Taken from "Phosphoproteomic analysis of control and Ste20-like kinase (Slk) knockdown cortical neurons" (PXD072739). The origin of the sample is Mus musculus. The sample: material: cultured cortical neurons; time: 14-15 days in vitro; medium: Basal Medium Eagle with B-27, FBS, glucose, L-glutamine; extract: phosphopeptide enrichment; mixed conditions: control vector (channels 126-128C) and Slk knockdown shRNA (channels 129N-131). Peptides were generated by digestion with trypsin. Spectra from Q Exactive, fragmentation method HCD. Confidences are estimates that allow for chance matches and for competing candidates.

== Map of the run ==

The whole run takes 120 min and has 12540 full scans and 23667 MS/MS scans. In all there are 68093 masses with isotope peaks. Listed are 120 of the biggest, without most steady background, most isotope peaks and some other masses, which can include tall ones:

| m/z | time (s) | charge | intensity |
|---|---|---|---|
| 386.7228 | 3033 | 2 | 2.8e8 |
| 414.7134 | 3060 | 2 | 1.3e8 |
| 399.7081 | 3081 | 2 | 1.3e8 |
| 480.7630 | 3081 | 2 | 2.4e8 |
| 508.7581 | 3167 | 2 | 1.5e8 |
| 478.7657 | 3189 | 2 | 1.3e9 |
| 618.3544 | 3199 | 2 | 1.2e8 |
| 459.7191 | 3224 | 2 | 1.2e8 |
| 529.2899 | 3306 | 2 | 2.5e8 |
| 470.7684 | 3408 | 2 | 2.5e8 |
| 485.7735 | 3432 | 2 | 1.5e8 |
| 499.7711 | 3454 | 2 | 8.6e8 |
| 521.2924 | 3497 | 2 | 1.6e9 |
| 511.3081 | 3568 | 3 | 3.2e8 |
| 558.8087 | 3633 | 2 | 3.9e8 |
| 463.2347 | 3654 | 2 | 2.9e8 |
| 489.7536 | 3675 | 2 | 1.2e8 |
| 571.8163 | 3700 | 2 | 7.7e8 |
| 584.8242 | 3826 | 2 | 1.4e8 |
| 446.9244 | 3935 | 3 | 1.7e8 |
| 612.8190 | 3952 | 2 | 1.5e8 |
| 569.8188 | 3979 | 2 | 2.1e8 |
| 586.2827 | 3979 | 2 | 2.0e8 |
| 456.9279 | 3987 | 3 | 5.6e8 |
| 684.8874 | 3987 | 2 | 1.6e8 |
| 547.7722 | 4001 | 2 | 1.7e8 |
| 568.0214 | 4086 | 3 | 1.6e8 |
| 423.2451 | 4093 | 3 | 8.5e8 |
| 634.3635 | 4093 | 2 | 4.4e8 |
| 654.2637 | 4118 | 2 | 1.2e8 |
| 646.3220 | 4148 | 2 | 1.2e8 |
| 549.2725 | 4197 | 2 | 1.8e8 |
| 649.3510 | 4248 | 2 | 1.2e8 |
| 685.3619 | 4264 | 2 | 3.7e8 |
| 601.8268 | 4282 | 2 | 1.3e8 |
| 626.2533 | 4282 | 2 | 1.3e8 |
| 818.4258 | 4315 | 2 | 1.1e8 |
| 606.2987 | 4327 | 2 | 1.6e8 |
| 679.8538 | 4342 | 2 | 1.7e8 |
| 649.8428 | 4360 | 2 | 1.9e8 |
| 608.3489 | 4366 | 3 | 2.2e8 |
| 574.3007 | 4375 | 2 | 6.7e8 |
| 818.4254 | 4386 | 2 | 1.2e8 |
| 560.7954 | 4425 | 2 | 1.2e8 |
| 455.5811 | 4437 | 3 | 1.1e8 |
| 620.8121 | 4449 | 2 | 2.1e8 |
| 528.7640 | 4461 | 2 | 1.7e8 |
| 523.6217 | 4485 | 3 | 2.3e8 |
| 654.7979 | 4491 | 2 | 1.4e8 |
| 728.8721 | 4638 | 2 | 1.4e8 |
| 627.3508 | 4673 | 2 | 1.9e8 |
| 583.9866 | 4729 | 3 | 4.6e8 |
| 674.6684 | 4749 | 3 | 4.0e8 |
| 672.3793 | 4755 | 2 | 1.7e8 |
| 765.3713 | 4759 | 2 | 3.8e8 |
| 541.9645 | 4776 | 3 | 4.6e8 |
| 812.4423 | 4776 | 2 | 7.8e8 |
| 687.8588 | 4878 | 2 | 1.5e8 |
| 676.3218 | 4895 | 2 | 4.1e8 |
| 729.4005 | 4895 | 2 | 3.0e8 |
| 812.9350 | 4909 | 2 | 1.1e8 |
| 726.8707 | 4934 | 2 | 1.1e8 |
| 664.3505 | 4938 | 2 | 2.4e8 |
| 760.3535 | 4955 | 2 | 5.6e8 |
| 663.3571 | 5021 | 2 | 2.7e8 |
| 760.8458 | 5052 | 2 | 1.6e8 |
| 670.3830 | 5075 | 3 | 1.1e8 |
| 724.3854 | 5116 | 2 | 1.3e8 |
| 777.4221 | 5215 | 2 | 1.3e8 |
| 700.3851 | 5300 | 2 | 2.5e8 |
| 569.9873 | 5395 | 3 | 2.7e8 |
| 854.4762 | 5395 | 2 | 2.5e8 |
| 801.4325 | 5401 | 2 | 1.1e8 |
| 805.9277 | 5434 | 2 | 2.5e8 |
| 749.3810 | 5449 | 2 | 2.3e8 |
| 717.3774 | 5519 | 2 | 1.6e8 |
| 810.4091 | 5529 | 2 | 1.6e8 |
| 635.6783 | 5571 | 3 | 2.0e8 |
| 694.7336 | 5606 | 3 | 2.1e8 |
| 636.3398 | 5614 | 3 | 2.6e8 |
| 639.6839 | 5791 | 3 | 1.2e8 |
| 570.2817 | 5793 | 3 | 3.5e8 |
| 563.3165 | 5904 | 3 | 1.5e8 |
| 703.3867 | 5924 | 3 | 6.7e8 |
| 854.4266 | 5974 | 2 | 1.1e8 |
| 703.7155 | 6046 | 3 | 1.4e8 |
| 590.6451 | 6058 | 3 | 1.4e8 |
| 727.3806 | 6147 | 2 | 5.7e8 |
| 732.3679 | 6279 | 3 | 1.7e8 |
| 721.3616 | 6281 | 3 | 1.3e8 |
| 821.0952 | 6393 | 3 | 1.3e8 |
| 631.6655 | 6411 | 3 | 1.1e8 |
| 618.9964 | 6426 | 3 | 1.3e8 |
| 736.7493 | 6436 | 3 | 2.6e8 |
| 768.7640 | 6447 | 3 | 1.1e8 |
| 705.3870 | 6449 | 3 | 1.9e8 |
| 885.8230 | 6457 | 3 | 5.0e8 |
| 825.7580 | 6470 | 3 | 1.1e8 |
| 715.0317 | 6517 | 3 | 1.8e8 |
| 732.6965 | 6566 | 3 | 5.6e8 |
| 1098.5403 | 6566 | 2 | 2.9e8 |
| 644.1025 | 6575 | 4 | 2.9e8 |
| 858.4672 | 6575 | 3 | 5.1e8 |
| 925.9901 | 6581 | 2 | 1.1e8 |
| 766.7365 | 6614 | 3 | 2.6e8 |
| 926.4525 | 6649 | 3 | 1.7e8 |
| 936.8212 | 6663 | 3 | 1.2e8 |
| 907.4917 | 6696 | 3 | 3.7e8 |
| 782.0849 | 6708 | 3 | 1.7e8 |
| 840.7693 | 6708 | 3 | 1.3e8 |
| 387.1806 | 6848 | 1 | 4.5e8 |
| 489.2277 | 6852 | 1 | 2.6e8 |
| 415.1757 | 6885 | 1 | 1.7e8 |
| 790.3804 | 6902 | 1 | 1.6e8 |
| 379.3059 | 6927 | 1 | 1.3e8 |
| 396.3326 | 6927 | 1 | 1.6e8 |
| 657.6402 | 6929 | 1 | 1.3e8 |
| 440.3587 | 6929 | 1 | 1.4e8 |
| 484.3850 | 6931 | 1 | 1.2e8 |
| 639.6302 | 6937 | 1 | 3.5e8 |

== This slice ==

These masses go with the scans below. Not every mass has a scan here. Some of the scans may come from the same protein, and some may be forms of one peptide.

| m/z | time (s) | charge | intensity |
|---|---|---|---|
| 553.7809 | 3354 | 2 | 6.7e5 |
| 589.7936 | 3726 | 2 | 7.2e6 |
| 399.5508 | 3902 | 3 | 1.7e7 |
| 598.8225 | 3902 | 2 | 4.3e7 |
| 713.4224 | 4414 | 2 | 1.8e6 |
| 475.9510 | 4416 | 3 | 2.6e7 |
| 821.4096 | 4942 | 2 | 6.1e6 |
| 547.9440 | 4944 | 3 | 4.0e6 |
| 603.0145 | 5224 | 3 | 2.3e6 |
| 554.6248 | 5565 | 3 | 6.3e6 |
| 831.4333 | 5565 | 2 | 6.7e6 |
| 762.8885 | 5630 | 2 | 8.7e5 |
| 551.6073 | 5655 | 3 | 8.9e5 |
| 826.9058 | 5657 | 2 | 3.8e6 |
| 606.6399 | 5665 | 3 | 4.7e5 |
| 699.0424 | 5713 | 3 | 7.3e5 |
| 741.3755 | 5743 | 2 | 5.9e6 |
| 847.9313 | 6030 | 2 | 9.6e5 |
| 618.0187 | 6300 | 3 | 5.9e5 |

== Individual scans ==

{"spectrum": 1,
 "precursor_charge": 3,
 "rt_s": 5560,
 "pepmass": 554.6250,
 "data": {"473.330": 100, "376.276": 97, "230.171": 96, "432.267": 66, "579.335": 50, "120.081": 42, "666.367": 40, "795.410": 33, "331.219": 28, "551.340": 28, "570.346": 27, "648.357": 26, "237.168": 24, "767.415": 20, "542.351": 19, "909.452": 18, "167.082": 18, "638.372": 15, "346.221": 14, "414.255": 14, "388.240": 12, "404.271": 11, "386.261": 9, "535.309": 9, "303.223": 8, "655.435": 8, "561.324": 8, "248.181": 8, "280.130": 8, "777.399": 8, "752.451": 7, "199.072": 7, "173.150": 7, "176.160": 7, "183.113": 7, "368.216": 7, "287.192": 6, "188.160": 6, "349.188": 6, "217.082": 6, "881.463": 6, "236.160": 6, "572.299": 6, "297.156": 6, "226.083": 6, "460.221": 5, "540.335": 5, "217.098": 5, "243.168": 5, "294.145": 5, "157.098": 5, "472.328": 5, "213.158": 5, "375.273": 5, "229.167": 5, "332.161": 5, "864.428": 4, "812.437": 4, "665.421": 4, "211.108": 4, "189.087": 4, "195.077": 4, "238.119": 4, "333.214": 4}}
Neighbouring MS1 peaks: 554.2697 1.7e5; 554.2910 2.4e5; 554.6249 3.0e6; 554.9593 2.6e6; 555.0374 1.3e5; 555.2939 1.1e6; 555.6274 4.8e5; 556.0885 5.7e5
Assigned peaks: {"y2": 473.330, "y1": 376.276, "intact tag": 230.171, "b2": 432.267, "b3": 579.335, "imm(F)": 120.081, "b4": 666.367, "b5": 795.410, "b1": 331.219, "a3": 551.340, "b4-H2O": 648.357, "y2++": 237.168, "a5": 767.415, "y3-H3PO4": 542.351, "b6": 909.452, "a4": 638.372, "b2-H2O": 414.255, "a2": 404.271, "a1": 303.223, "y4-H3PO4": 655.435, "b3-H2O": 561.324, "b5-H2O": 777.399, "int(SE-H2O)": 199.072, "int(SE)": 217.082, "a6": 881.463, "int(SE-CO)": 189.087}
Hits:
1. (tmt)-TTFSENLS(ph)PK(tmt) [high, 99%]
Source protein: Bridge-like lipid transfer protein family member 1 (Bltp1, A2AAE1)

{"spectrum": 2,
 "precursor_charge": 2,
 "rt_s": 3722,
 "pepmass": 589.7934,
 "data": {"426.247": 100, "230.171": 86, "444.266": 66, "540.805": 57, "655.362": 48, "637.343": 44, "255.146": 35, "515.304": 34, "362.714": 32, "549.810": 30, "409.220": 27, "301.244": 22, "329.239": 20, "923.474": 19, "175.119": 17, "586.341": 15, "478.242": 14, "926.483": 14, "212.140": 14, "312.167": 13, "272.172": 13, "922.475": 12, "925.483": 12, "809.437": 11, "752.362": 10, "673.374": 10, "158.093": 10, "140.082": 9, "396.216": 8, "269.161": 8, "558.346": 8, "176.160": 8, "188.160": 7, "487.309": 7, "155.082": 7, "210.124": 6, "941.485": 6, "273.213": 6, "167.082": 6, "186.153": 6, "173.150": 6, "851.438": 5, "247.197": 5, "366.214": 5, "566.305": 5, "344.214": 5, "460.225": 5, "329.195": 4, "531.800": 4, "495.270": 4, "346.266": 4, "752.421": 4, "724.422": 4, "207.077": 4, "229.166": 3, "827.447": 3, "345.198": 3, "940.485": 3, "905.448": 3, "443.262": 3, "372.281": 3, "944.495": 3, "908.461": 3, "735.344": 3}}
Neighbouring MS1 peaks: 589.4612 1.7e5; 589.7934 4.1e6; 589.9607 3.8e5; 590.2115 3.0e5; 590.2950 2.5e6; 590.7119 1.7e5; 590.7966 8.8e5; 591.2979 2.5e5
Assigned peaks: {"y4": 426.247, "intact tag": 230.171, "b2": 444.266, "precursor-H3PO4++": 540.805, "b5-H3PO4": 655.362, "y7-H3PO4": 637.343, "y2-NH3": 255.146, "b3": 515.304, "y4-NH3": 409.220, "a1": 301.244, "b1": 329.239, "y1": 175.119, "b4": 586.341, "y3-NH3": 312.167, "y2": 272.172, "b7-H3PO4": 809.437, "y1-NH3": 158.093, "a4": 558.346, "a3": 487.309, "int(PG)": 155.082, "y6-H3PO4": 566.305, "y3": 329.195, "y5-H3PO4": 495.270, "b6-H3PO4": 752.421}
Hits:
1. (tmt)-VDAAS(ph)PGPR [high, 99%]
Source protein: Bridge-like lipid transfer protein family member 1 (Bltp1, A2AAE1)

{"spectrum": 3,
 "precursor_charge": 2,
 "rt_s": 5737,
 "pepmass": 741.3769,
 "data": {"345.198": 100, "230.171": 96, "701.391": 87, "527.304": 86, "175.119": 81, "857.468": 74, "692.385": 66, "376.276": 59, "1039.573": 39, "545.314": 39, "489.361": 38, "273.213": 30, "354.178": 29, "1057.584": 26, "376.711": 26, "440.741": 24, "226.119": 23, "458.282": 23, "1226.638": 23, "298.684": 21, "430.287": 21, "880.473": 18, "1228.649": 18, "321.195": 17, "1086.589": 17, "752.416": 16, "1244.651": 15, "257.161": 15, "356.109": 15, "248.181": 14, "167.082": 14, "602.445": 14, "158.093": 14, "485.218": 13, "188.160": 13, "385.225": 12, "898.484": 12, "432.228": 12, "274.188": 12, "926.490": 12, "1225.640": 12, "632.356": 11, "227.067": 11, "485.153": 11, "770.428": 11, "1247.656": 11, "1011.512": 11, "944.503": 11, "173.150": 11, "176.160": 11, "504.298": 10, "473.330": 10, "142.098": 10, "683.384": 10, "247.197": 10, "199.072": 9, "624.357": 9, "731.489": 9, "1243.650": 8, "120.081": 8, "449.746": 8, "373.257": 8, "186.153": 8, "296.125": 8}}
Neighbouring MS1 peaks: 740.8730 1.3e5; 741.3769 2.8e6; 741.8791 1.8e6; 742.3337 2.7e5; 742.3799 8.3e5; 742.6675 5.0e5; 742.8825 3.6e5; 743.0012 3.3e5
Assigned peaks: {"b1": 345.198, "intact tag": 230.171, "b3-H3PO4": 527.304, "y1": 175.119, "y7": 857.468, "precursor-H3PO4++": 692.385, "y9-H3PO4": 1039.573, "int(PQQ)": 354.178, "int(PQ)": 226.119, "b2": 458.282, "a2": 430.287, "b6-H3PO4": 880.473, "b5-H3PO4": 752.416, "y2-NH3": 257.161, "y1-NH3": 158.093, "int(PQQM)": 485.218, "y2": 274.188, "y8-H3PO4": 926.490, "y5": 632.356, "b7-H3PO4": 1011.512, "y4": 504.298, "b4-H3PO4": 624.357, "y3": 373.257}
Hits:
1. (tmt)-DLS(ph)PQQMVVR [high, 99%]
Source protein: Histidine--tRNA ligase, mitochondrial (Hars2, Q99KK9)

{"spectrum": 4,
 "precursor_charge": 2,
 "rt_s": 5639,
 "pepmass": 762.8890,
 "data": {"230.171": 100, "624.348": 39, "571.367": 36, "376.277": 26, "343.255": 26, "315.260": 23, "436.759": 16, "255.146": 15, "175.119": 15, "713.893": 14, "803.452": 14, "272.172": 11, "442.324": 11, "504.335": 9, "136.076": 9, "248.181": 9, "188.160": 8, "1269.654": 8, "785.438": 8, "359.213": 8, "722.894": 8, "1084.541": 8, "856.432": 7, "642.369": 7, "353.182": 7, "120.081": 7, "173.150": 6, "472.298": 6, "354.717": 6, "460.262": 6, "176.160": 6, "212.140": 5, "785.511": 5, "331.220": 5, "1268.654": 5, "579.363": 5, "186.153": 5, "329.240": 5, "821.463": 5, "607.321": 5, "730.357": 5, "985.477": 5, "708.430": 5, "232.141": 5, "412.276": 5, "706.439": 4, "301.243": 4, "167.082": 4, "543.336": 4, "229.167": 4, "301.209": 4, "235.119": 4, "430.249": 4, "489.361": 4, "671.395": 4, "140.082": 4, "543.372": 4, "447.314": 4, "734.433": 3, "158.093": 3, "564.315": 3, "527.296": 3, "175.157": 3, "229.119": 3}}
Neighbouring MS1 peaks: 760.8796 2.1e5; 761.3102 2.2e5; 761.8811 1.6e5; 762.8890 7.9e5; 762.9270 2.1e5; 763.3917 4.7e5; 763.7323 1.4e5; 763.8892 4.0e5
Assigned peaks: {"intact tag": 230.171, "y6": 624.348, "b3": 571.367, "b1": 343.255, "a1": 315.260, "y2-NH3": 255.146, "y1": 175.119, "b5-H3PO4": 803.452, "y2": 272.172, "b2": 442.324, "imm(Y)": 136.076, "y10-H3PO4": 1084.541, "y8-H3PO4": 856.432, "int(PPSA)": 353.182, "y6-NH3": 607.321, "y9-H3PO4": 985.477, "a4": 706.439, "a3": 543.372, "b4": 734.433, "y1-NH3": 158.093, "y5": 527.296, "int(VE)": 229.119}
Hits:
1. (tmt)-IVEYS(ph)PPSAPR [high, 99%]
Source protein: Bromodomain-containing protein 1 (Brd1, G5E8P1)

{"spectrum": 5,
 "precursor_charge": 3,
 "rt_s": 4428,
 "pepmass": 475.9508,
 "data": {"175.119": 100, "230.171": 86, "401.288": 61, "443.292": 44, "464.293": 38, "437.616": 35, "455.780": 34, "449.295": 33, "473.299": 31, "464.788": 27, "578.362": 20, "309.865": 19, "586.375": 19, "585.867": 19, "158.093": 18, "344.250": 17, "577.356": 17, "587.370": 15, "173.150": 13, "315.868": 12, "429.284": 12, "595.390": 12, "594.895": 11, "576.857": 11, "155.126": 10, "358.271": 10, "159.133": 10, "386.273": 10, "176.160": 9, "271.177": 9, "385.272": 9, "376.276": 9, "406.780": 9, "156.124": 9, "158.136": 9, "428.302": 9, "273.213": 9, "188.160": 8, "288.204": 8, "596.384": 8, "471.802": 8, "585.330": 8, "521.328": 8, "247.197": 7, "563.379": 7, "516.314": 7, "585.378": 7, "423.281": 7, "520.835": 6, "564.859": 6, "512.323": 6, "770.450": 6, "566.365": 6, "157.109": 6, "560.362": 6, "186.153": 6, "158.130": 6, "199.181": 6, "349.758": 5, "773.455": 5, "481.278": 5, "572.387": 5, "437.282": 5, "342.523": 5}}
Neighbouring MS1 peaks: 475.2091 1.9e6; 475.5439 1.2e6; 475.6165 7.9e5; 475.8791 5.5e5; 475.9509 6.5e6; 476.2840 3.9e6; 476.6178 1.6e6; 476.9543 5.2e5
Assigned peaks: {"y1": 175.119, "intact tag": 230.171, "y3": 401.288, "precursor-H3PO4+++": 443.292, "b4-H3PO4++": 464.293, "y1-NH3": 158.093, "b1": 386.273, "y2-NH3": 271.177, "b3-H3PO4++": 406.780, "y2": 288.204, "y6-H3PO4++": 471.802, "y4": 516.314, "b5-H3PO4++": 520.835, "y1-H2O": 157.109}
Hits:
1. (tmt)-RK(tmt)S(ph)DLLR [high, 99%]
Source protein: BTB/POZ domain-containing protein KCTD16 (Kctd16, Q5DTY9)

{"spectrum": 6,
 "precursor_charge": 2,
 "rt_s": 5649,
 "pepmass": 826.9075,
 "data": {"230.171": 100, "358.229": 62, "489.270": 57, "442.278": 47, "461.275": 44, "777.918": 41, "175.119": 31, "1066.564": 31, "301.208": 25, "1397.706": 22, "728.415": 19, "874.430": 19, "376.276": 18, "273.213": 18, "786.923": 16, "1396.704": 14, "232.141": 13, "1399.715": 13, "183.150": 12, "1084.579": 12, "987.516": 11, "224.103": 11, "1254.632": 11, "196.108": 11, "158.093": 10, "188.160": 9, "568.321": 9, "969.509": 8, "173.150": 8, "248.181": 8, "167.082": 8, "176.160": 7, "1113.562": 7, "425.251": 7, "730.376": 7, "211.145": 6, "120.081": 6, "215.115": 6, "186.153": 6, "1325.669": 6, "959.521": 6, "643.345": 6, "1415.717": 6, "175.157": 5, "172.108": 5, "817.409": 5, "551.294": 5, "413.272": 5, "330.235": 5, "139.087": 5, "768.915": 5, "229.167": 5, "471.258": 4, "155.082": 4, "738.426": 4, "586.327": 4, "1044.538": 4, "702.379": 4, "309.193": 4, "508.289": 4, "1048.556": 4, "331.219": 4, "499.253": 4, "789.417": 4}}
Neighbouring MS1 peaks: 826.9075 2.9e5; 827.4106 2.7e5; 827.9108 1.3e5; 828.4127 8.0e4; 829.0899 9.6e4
Assigned peaks: {"intact tag": 230.171, "b2": 358.229, "b3": 489.270, "y4": 442.278, "a3": 461.275, "precursor-H3PO4++": 777.918, "y1": 175.119, "y12-H3PO4": 1066.564, "b1": 301.208, "b8": 874.430, "a1": 273.213, "y2": 232.141, "int(PL-CO)": 183.150, "b9": 987.516, "y14-H3PO4": 1254.632, "y1-NH3": 158.093, "b9-H2O": 969.509, "b11-H3PO4": 1113.562, "y4-NH3": 425.251, "b6": 730.376, "int(PL)": 211.145, "y2-NH3": 215.115, "a9": 959.521, "b5": 643.345, "b7": 817.409, "a2": 330.235, "b3-H2O": 471.258, "int(PG)": 155.082, "y8-H3PO4": 738.426, "b4": 586.327, "b10": 1044.538, "a6": 702.379, "int(PGSSGL)": 499.253, "a7": 789.417}
Hits:
1. (tmt)-AGMPGSSGLGS(ph)PLGR [high, 99%]
Source protein: Bridge-like lipid transfer protein family member 1 (Bltp1, A2AAE1)

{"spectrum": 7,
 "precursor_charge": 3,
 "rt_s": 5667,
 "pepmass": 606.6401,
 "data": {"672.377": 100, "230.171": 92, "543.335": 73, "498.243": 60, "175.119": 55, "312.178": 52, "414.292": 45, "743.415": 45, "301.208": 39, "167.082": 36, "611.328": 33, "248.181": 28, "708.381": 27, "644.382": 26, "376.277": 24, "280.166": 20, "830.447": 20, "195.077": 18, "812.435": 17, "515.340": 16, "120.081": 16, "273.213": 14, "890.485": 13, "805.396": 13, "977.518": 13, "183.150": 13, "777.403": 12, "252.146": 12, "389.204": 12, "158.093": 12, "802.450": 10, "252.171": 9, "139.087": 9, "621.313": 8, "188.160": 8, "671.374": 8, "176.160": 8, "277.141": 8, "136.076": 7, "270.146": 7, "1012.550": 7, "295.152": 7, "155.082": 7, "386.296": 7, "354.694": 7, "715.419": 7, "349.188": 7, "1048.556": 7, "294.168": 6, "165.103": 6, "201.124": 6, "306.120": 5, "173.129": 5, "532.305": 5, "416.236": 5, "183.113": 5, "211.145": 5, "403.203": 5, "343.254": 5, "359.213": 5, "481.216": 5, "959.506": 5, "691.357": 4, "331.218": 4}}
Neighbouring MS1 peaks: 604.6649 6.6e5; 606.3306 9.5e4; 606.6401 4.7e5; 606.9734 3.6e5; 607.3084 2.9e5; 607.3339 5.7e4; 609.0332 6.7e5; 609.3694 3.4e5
Assigned peaks: {"b4": 672.377, "intact tag": 230.171, "b3": 543.335, "y4": 498.243, "y1": 175.119, "y2": 312.178, "b2": 414.292, "b5": 743.415, "b1": 301.208, "y5": 611.328, "y6": 708.381, "a4": 644.382, "b6": 830.447, "b6-H2O": 812.435, "a3": 515.340, "a1": 273.213, "y8-H3PO4": 890.485, "y9-H3PO4": 977.518, "int(PL-CO)": 183.150, "y7-H3PO4": 777.403, "y7-H3PO4++": 389.204, "y1-NH3": 158.093, "a6": 802.450, "b8-H3PO4": 1012.550, "y2-NH3": 295.152, "a2": 386.296, "y6++": 354.694, "a5": 715.419, "y10-H3PO4": 1048.556, "y2-H2O": 294.168, "int(SL)": 201.124, "int(SL-CO)": 173.129, "int(SL-H2O)": 183.113, "int(PL)": 211.145, "y4-NH3": 481.216, "y6-NH3": 691.357}
Hits:
1. (tmt)-ALEEASLS(ph)PLGEHR [high, 99%]
Source protein: Connector enhancer of kinase suppressor of ras 2 (Cnksr2, Q80YA9)

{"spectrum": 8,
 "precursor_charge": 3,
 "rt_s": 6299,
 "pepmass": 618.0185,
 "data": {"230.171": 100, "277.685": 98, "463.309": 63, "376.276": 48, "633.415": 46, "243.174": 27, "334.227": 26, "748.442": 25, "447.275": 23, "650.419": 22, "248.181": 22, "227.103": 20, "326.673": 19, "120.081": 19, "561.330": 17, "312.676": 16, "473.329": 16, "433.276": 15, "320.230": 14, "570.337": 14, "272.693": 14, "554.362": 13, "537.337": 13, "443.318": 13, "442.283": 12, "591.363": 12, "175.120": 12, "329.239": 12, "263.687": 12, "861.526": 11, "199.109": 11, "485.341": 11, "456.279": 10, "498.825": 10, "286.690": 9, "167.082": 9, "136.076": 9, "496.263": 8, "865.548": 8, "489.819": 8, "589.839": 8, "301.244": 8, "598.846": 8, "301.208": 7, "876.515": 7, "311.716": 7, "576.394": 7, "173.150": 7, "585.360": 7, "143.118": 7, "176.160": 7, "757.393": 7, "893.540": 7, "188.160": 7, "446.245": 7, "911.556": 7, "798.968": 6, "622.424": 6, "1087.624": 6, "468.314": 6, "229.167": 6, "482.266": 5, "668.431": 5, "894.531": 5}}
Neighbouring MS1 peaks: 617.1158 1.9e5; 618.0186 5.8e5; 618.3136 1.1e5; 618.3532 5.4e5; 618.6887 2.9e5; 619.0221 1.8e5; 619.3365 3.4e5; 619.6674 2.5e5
Assigned peaks: {"intact tag": 230.171, "b3-H3PO4++": 277.685, "y2": 463.309, "y1": 376.276, "y4": 633.415, "b2++": 243.174, "b4-H3PO4++": 334.227, "y5": 748.442, "b6-H3PO4++": 447.275, "int(PE)": 227.103, "b3++": 326.673, "b8-H3PO4++": 561.330, "b3-H3PO4": 554.362, "b1": 329.239, "y6": 861.526, "int(PE-CO)": 199.109, "b2": 485.341, "b6++": 496.263, "b9-H3PO4++": 589.839, "a1": 301.244, "y3": 576.394, "precursor-H3PO4+++": 585.360, "b6-H3PO4": 893.540, "y8": 1087.624, "b2-NH3": 468.314}
Hits:
1. (tmt)-VRS(ph)LPEIDGLSK(tmt) [high, 99%]
Source protein: Calcium-dependent secretion activator 1 (Cadps, Q80TJ1) (or a close relative)

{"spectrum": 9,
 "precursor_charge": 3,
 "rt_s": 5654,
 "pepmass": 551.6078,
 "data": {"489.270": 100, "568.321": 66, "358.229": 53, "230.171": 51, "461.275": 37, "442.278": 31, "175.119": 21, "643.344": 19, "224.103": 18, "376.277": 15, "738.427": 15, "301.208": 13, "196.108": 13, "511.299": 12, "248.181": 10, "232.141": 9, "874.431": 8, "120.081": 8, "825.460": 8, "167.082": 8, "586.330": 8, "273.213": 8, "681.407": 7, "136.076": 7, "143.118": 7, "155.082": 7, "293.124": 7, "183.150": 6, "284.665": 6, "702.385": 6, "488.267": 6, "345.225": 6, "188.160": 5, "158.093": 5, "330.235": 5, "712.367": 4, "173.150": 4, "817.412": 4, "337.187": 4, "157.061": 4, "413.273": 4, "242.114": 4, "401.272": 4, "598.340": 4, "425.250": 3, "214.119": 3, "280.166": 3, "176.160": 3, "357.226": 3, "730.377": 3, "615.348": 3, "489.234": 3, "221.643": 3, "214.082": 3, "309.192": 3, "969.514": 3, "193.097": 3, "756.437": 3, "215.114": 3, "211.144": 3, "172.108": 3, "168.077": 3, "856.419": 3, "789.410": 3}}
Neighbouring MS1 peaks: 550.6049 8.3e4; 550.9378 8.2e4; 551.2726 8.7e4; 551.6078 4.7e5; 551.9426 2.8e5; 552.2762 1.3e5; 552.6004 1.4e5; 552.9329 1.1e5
The same neutral mass as scan 6, in a different charge state and at about the same time. Shared peaks include scan 6's b3, b5, b6, b7, b8, y1, y2 and y4.
Assigned peaks: {"b3": 489.270, "b2": 358.229, "intact tag": 230.171, "a3": 461.275, "y4": 442.278, "y1": 175.119, "b5": 643.344, "int(PGS-H2O)": 224.103, "y8-H3PO4": 738.427, "b1": 301.208, "y5-H3PO4": 511.299, "y2": 232.141, "b8": 874.431, "y9-H3PO4": 825.460, "a1": 273.213, "y7-H3PO4": 681.407, "int(PG)": 155.082, "int(PL-CO)": 183.150, "y6-H3PO4++": 284.665, "a6": 702.385, "y3": 345.225, "y1-NH3": 158.093, "a2": 330.235, "b6-H2O": 712.367, "b7": 817.412, "int(PGS)": 242.114, "y4-NH3": 425.250, "b6": 730.377, "a5": 615.348, "y4++": 221.643, "y2-NH3": 215.114, "int(PL)": 211.144, "b8-H2O": 856.419, "a7": 789.410}
Hits:
1. (tmt)-AGMPGSSGLGS(ph)PLGR [high, 99%]
Source protein: Bridge-like lipid transfer protein family member 1 (Bltp1, A2AAE1)

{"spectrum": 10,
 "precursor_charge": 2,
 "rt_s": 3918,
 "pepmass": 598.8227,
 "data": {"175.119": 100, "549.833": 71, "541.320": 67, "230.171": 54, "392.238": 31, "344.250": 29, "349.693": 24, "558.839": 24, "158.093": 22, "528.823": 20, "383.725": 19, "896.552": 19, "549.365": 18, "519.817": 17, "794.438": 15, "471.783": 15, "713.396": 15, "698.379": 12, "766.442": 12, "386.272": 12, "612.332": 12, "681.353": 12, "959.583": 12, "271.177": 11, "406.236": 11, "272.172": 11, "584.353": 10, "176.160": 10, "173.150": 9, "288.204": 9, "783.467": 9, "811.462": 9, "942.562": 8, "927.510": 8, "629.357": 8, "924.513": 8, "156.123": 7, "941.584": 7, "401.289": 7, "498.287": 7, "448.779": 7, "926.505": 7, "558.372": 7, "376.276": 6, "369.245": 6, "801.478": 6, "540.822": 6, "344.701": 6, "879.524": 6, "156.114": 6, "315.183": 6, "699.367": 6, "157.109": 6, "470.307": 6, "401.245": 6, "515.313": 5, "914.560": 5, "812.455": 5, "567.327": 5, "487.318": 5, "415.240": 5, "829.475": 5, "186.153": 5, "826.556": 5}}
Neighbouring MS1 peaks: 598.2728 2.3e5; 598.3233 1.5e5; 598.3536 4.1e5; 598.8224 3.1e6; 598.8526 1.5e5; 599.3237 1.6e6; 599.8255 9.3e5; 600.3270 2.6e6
Assigned peaks: {"y1": 175.119, "precursor-H3PO4++": 549.833, "intact tag": 230.171, "b4-H3PO4++": 349.693, "y1-NH3": 158.093, "y6-H3PO4": 713.396, "b4-H3PO4": 698.379, "b1": 386.272, "b3-NH3": 612.332, "y2-NH3": 271.177, "b5-H3PO4++": 406.236, "y5-H3PO4": 584.353, "y2": 288.204, "b5-H3PO4": 811.462, "b3": 629.357, "y3": 401.289, "b2-NH3": 498.287, "y1-H2O": 157.109, "y4-H3PO4": 470.307, "b2": 515.313, "a2": 487.318}
Hits:
1. (tmt)-RENS(ph)LLR [high, 99%]
Source protein: Connector enhancer of kinase suppressor of ras 2 (Cnksr2, Q80YA9)

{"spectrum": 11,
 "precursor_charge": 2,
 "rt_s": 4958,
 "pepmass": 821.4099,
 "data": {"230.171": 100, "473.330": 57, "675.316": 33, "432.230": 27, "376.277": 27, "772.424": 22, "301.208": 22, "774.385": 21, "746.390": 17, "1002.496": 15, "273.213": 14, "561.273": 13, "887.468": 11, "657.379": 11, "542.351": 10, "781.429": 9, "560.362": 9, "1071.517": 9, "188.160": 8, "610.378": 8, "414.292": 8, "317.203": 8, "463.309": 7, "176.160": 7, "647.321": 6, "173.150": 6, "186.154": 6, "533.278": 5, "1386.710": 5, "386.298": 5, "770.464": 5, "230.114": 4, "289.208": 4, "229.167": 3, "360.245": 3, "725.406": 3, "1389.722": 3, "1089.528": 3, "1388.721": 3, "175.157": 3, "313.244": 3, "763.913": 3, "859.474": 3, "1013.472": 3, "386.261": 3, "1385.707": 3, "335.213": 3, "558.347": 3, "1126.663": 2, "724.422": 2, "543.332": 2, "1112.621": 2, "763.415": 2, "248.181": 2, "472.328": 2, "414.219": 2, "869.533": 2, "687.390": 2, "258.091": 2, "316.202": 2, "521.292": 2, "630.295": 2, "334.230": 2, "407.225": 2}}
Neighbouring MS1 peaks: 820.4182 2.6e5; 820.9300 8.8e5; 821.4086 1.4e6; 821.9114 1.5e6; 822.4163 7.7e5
Assigned peaks: {"intact tag": 230.171, "y2": 473.330, "b4": 675.316, "b2": 432.230, "y1": 376.277, "precursor-H3PO4++": 772.424, "b5": 774.385, "a5": 746.390, "b7": 1002.496, "b3": 561.273, "b6": 887.468, "y4-H3PO4": 657.379, "y3-H3PO4": 542.351, "b8-H3PO4": 1071.517, "b1": 317.203, "a4": 647.321, "a3": 533.278, "y5-H3PO4": 770.464, "a1": 289.208, "a6": 859.474, "y8-H3PO4": 1112.621, "b2-H2O": 414.219, "y6-H3PO4": 869.533}
Hits:
1. (tmt)-SDENVLDS(ph)PK(tmt) [high, 99%]
Source protein: Bridge-like lipid transfer protein family member 1 (Bltp1, A2AAE1)

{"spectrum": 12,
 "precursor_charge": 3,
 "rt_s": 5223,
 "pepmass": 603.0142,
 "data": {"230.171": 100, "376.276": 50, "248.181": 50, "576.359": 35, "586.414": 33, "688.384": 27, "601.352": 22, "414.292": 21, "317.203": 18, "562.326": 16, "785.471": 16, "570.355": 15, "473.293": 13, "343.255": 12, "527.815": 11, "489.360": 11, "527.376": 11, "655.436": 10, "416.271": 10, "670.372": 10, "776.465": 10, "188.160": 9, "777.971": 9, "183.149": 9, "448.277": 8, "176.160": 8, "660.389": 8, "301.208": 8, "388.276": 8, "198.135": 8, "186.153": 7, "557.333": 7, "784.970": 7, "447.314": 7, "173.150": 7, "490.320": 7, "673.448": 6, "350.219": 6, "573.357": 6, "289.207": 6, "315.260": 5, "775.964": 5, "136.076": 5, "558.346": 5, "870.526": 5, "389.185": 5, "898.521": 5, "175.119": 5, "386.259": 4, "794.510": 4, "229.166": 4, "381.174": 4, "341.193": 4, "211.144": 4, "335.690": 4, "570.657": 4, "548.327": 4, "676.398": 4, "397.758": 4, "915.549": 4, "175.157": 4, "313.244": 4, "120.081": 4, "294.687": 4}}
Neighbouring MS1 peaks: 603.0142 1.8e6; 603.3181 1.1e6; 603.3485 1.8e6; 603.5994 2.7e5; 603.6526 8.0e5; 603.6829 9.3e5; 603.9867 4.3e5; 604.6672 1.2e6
Assigned peaks: {"intact tag": 230.171, "y1": 376.276, "y3": 586.414, "b5": 688.384, "b4": 601.352, "b1": 317.203, "b9-H3PO4++": 562.326, "precursor-H3PO4+++": 570.355, "b3": 473.293, "b8++": 527.815, "y2": 489.360, "y4-H3PO4": 655.436, "b2": 416.271, "b5-H2O": 670.372, "a5": 660.389, "a2": 388.276, "a4": 573.357, "a1": 289.207, "a7": 870.526, "b7": 898.521}
Hits:
1. (tmt)-SVGQSPLRS(ph)PLK(tmt) [high, 98%]
Source protein: Bridge-like lipid transfer protein family member 1 (Bltp1, A2AAE1)

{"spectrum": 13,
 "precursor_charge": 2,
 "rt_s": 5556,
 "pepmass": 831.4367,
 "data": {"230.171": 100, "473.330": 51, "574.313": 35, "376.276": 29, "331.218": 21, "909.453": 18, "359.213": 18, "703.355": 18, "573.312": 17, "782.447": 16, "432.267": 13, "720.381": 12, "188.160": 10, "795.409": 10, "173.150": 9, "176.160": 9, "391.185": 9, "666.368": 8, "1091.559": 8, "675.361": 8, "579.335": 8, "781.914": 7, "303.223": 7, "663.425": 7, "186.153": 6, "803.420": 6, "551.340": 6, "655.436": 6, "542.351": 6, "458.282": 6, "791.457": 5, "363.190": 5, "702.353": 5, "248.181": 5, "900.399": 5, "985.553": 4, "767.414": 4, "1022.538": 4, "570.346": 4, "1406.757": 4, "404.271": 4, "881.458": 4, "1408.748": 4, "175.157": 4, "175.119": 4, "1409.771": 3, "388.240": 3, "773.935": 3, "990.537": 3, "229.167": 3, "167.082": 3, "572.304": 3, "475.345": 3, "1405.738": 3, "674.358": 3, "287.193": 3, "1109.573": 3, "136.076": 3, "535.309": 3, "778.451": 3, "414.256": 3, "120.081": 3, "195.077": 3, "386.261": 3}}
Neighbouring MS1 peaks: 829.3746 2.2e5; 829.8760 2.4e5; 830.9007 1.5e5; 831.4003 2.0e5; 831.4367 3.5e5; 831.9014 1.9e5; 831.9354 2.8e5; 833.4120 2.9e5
Same neutral mass as scan 1, at another charge and at about the same time. Shared peaks include scan 1's b1, b2, b3, b4, b5, b6, y1 and y2.
Assigned peaks: {"intact tag": 230.171, "y2": 473.330, "y1": 376.276, "b1": 331.218, "b6": 909.453, "precursor-H3PO4++": 782.447, "b2": 432.267, "b5": 795.409, "b4": 666.368, "b8-H3PO4": 1091.559, "b3": 579.335, "a1": 303.223, "a3": 551.340, "y4-H3PO4": 655.436, "y3-H3PO4": 542.351, "y7-H3PO4": 985.553, "a5": 767.414, "b7": 1022.538, "a2": 404.271, "a6": 881.458, "b2-H2O": 414.256, "imm(F)": 120.081}
Hits:
1. (tmt)-TTFSENLS(ph)PK(tmt) [high, 99%]
Source protein: Bridge-like lipid transfer protein family member 1 (Bltp1, A2AAE1)

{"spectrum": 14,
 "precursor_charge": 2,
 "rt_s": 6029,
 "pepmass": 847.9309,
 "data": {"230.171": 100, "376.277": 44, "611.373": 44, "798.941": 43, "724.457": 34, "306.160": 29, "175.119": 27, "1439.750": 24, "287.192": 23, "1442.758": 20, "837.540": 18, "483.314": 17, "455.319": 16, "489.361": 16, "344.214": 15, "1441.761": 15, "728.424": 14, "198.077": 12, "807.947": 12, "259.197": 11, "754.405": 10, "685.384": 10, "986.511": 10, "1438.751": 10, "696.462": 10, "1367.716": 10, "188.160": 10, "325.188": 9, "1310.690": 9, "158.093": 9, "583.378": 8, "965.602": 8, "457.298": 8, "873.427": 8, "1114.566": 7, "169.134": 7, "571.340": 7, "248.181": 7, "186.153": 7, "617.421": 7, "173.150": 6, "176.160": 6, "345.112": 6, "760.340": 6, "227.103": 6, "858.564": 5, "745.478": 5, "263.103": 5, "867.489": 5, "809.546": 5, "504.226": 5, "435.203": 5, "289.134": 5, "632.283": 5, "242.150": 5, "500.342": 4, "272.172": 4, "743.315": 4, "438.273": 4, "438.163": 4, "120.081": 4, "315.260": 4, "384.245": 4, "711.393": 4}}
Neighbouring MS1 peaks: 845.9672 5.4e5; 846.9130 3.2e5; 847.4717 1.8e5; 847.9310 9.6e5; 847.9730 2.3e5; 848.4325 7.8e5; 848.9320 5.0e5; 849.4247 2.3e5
Assigned peaks: {"intact tag": 230.171, "b4": 611.373, "precursor-H3PO4++": 798.941, "b5": 724.457, "y2": 306.160, "y1": 175.119, "b1": 287.192, "b6": 837.540, "b3": 483.314, "a3": 455.319, "a1": 259.197, "y8-H3PO4": 986.511, "a5": 696.462, "int(PVQ)": 325.188, "y11-H3PO4": 1310.690, "y1-NH3": 158.093, "a4": 583.378, "b7": 965.602, "y7-H3PO4": 873.427, "y9-H3PO4": 1114.566, "y6-H3PO4": 760.340, "a6": 809.546, "y4-H3PO4": 504.226, "y3": 435.203, "y2-NH3": 289.134, "y5-H3PO4": 632.283, "int(QL)": 242.150, "int(PVQL)": 438.273, "b2": 384.245}
Hits:
1. (tmt)-GPVQLIQQS(ph)EMR [high, 99%]
Source protein: BTB/POZ domain-containing protein KCTD16 (Kctd16, Q5DTY9)

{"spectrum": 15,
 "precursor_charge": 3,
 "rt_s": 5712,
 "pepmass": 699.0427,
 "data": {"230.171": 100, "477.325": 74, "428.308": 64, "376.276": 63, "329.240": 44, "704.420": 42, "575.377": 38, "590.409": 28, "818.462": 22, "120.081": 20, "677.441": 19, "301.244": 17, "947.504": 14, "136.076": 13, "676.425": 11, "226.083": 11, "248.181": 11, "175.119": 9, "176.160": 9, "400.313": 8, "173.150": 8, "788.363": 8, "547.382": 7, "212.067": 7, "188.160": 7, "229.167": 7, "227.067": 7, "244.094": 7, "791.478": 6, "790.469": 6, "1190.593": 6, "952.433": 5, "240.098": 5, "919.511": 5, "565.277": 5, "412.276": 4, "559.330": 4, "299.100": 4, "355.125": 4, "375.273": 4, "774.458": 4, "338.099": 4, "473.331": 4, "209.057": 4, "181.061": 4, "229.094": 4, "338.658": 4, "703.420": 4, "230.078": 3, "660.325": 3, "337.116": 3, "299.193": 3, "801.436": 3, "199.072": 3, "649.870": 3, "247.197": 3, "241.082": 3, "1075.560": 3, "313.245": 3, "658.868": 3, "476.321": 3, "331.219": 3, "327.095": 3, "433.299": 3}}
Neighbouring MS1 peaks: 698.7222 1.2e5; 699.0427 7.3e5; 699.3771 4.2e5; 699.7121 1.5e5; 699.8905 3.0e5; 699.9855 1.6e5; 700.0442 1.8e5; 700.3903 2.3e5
Assigned peaks: {"intact tag": 230.171, "y2": 477.325, "b2": 428.308, "y1": 376.276, "b1": 329.240, "b4": 704.420, "b3": 575.377, "y3": 590.409, "b5": 818.462, "imm(F)": 120.081, "y4": 677.441, "a1": 301.244, "b6": 947.504, "a4": 676.425, "int(EN-H2O)": 226.083, "a2": 400.313, "a3": 547.382, "int(EN)": 244.094, "y5": 791.478, "a5": 790.469, "b8": 1190.593, "a6": 919.511, "y5-NH3": 774.458, "int(NN)": 229.094, "int(DN)": 230.078, "b5-NH3": 801.436, "b7": 1075.560}
Hits:
1. (tmt)-VVFENEQDNNSLTK(tmt) [high, 99%]
Source protein: Bridge-like lipid transfer protein family member 1 (Bltp1, A2AAE1)

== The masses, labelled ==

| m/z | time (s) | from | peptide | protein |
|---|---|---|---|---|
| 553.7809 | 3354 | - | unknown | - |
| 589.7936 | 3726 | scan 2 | (tmt)-VDAAS(ph)PGPR | Bltp1 |
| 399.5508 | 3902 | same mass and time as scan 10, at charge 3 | (tmt)-RENS(ph)LLR | Cnksr2 |
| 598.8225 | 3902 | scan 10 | (tmt)-RENS(ph)LLR | Cnksr2 |
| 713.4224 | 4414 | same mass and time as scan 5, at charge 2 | (tmt)-RK(tmt)S(ph)DLLR | Kctd16 |
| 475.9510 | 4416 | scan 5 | (tmt)-RK(tmt)S(ph)DLLR | Kctd16 |
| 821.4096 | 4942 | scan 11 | (tmt)-SDENVLDS(ph)PK(tmt) | Bltp1 |
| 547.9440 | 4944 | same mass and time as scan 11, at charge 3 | (tmt)-SDENVLDS(ph)PK(tmt) | Bltp1 |
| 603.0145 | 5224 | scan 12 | (tmt)-SVGQSPLRS(ph)PLK(tmt) | Bltp1 |
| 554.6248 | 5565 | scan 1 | (tmt)-TTFSENLS(ph)PK(tmt) | Bltp1 |
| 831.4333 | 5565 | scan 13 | (tmt)-TTFSENLS(ph)PK(tmt) | Bltp1 |
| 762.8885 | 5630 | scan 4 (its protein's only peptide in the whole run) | (tmt)-IVEYS(ph)PPSAPR | Brd1 (rests on one peptide) |
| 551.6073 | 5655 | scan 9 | (tmt)-AGMPGSSGLGS(ph)PLGR | Bltp1 |
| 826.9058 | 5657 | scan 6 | (tmt)-AGMPGSSGLGS(ph)PLGR | Bltp1 |
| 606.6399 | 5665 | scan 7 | (tmt)-ALEEASLS(ph)PLGEHR | Cnksr2 |
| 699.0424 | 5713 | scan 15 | (tmt)-VVFENEQDNNSLTK(tmt) | Bltp1 |
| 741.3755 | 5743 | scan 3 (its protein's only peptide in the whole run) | (tmt)-DLS(ph)PQQMVVR | Hars2 (rests on one peptide) |
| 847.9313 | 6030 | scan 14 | (tmt)-GPVQLIQQS(ph)EMR | Kctd16 |
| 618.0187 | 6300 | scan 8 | (tmt)-VRS(ph)LPEIDGLSK(tmt) | Cadps (or a close relative) |

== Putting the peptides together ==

- Scans 1, 2, 6, 9, 11, 12, 13 and 15: 6 peptides of Bridge-like lipid transfer protein family member 1 (Bltp1, A2AAE1). These scans cover residues 1297-1308, 1348-1357, 1674-1683, 2745-2758, 3649-3657 and 4114-4128 of its 5005 residues.
- Scans 5 and 14: 2 peptides of BTB/POZ domain-containing protein KCTD16 (Kctd16, Q5DTY9). These scans cover residues 348-366 of its 427 residues.
- Scans 7 and 10: 2 peptides of Connector enhancer of kinase suppressor of ras 2 (Cnksr2, Q80YA9). These scans cover residues 464-470 and 913-926 of its 1032 residues.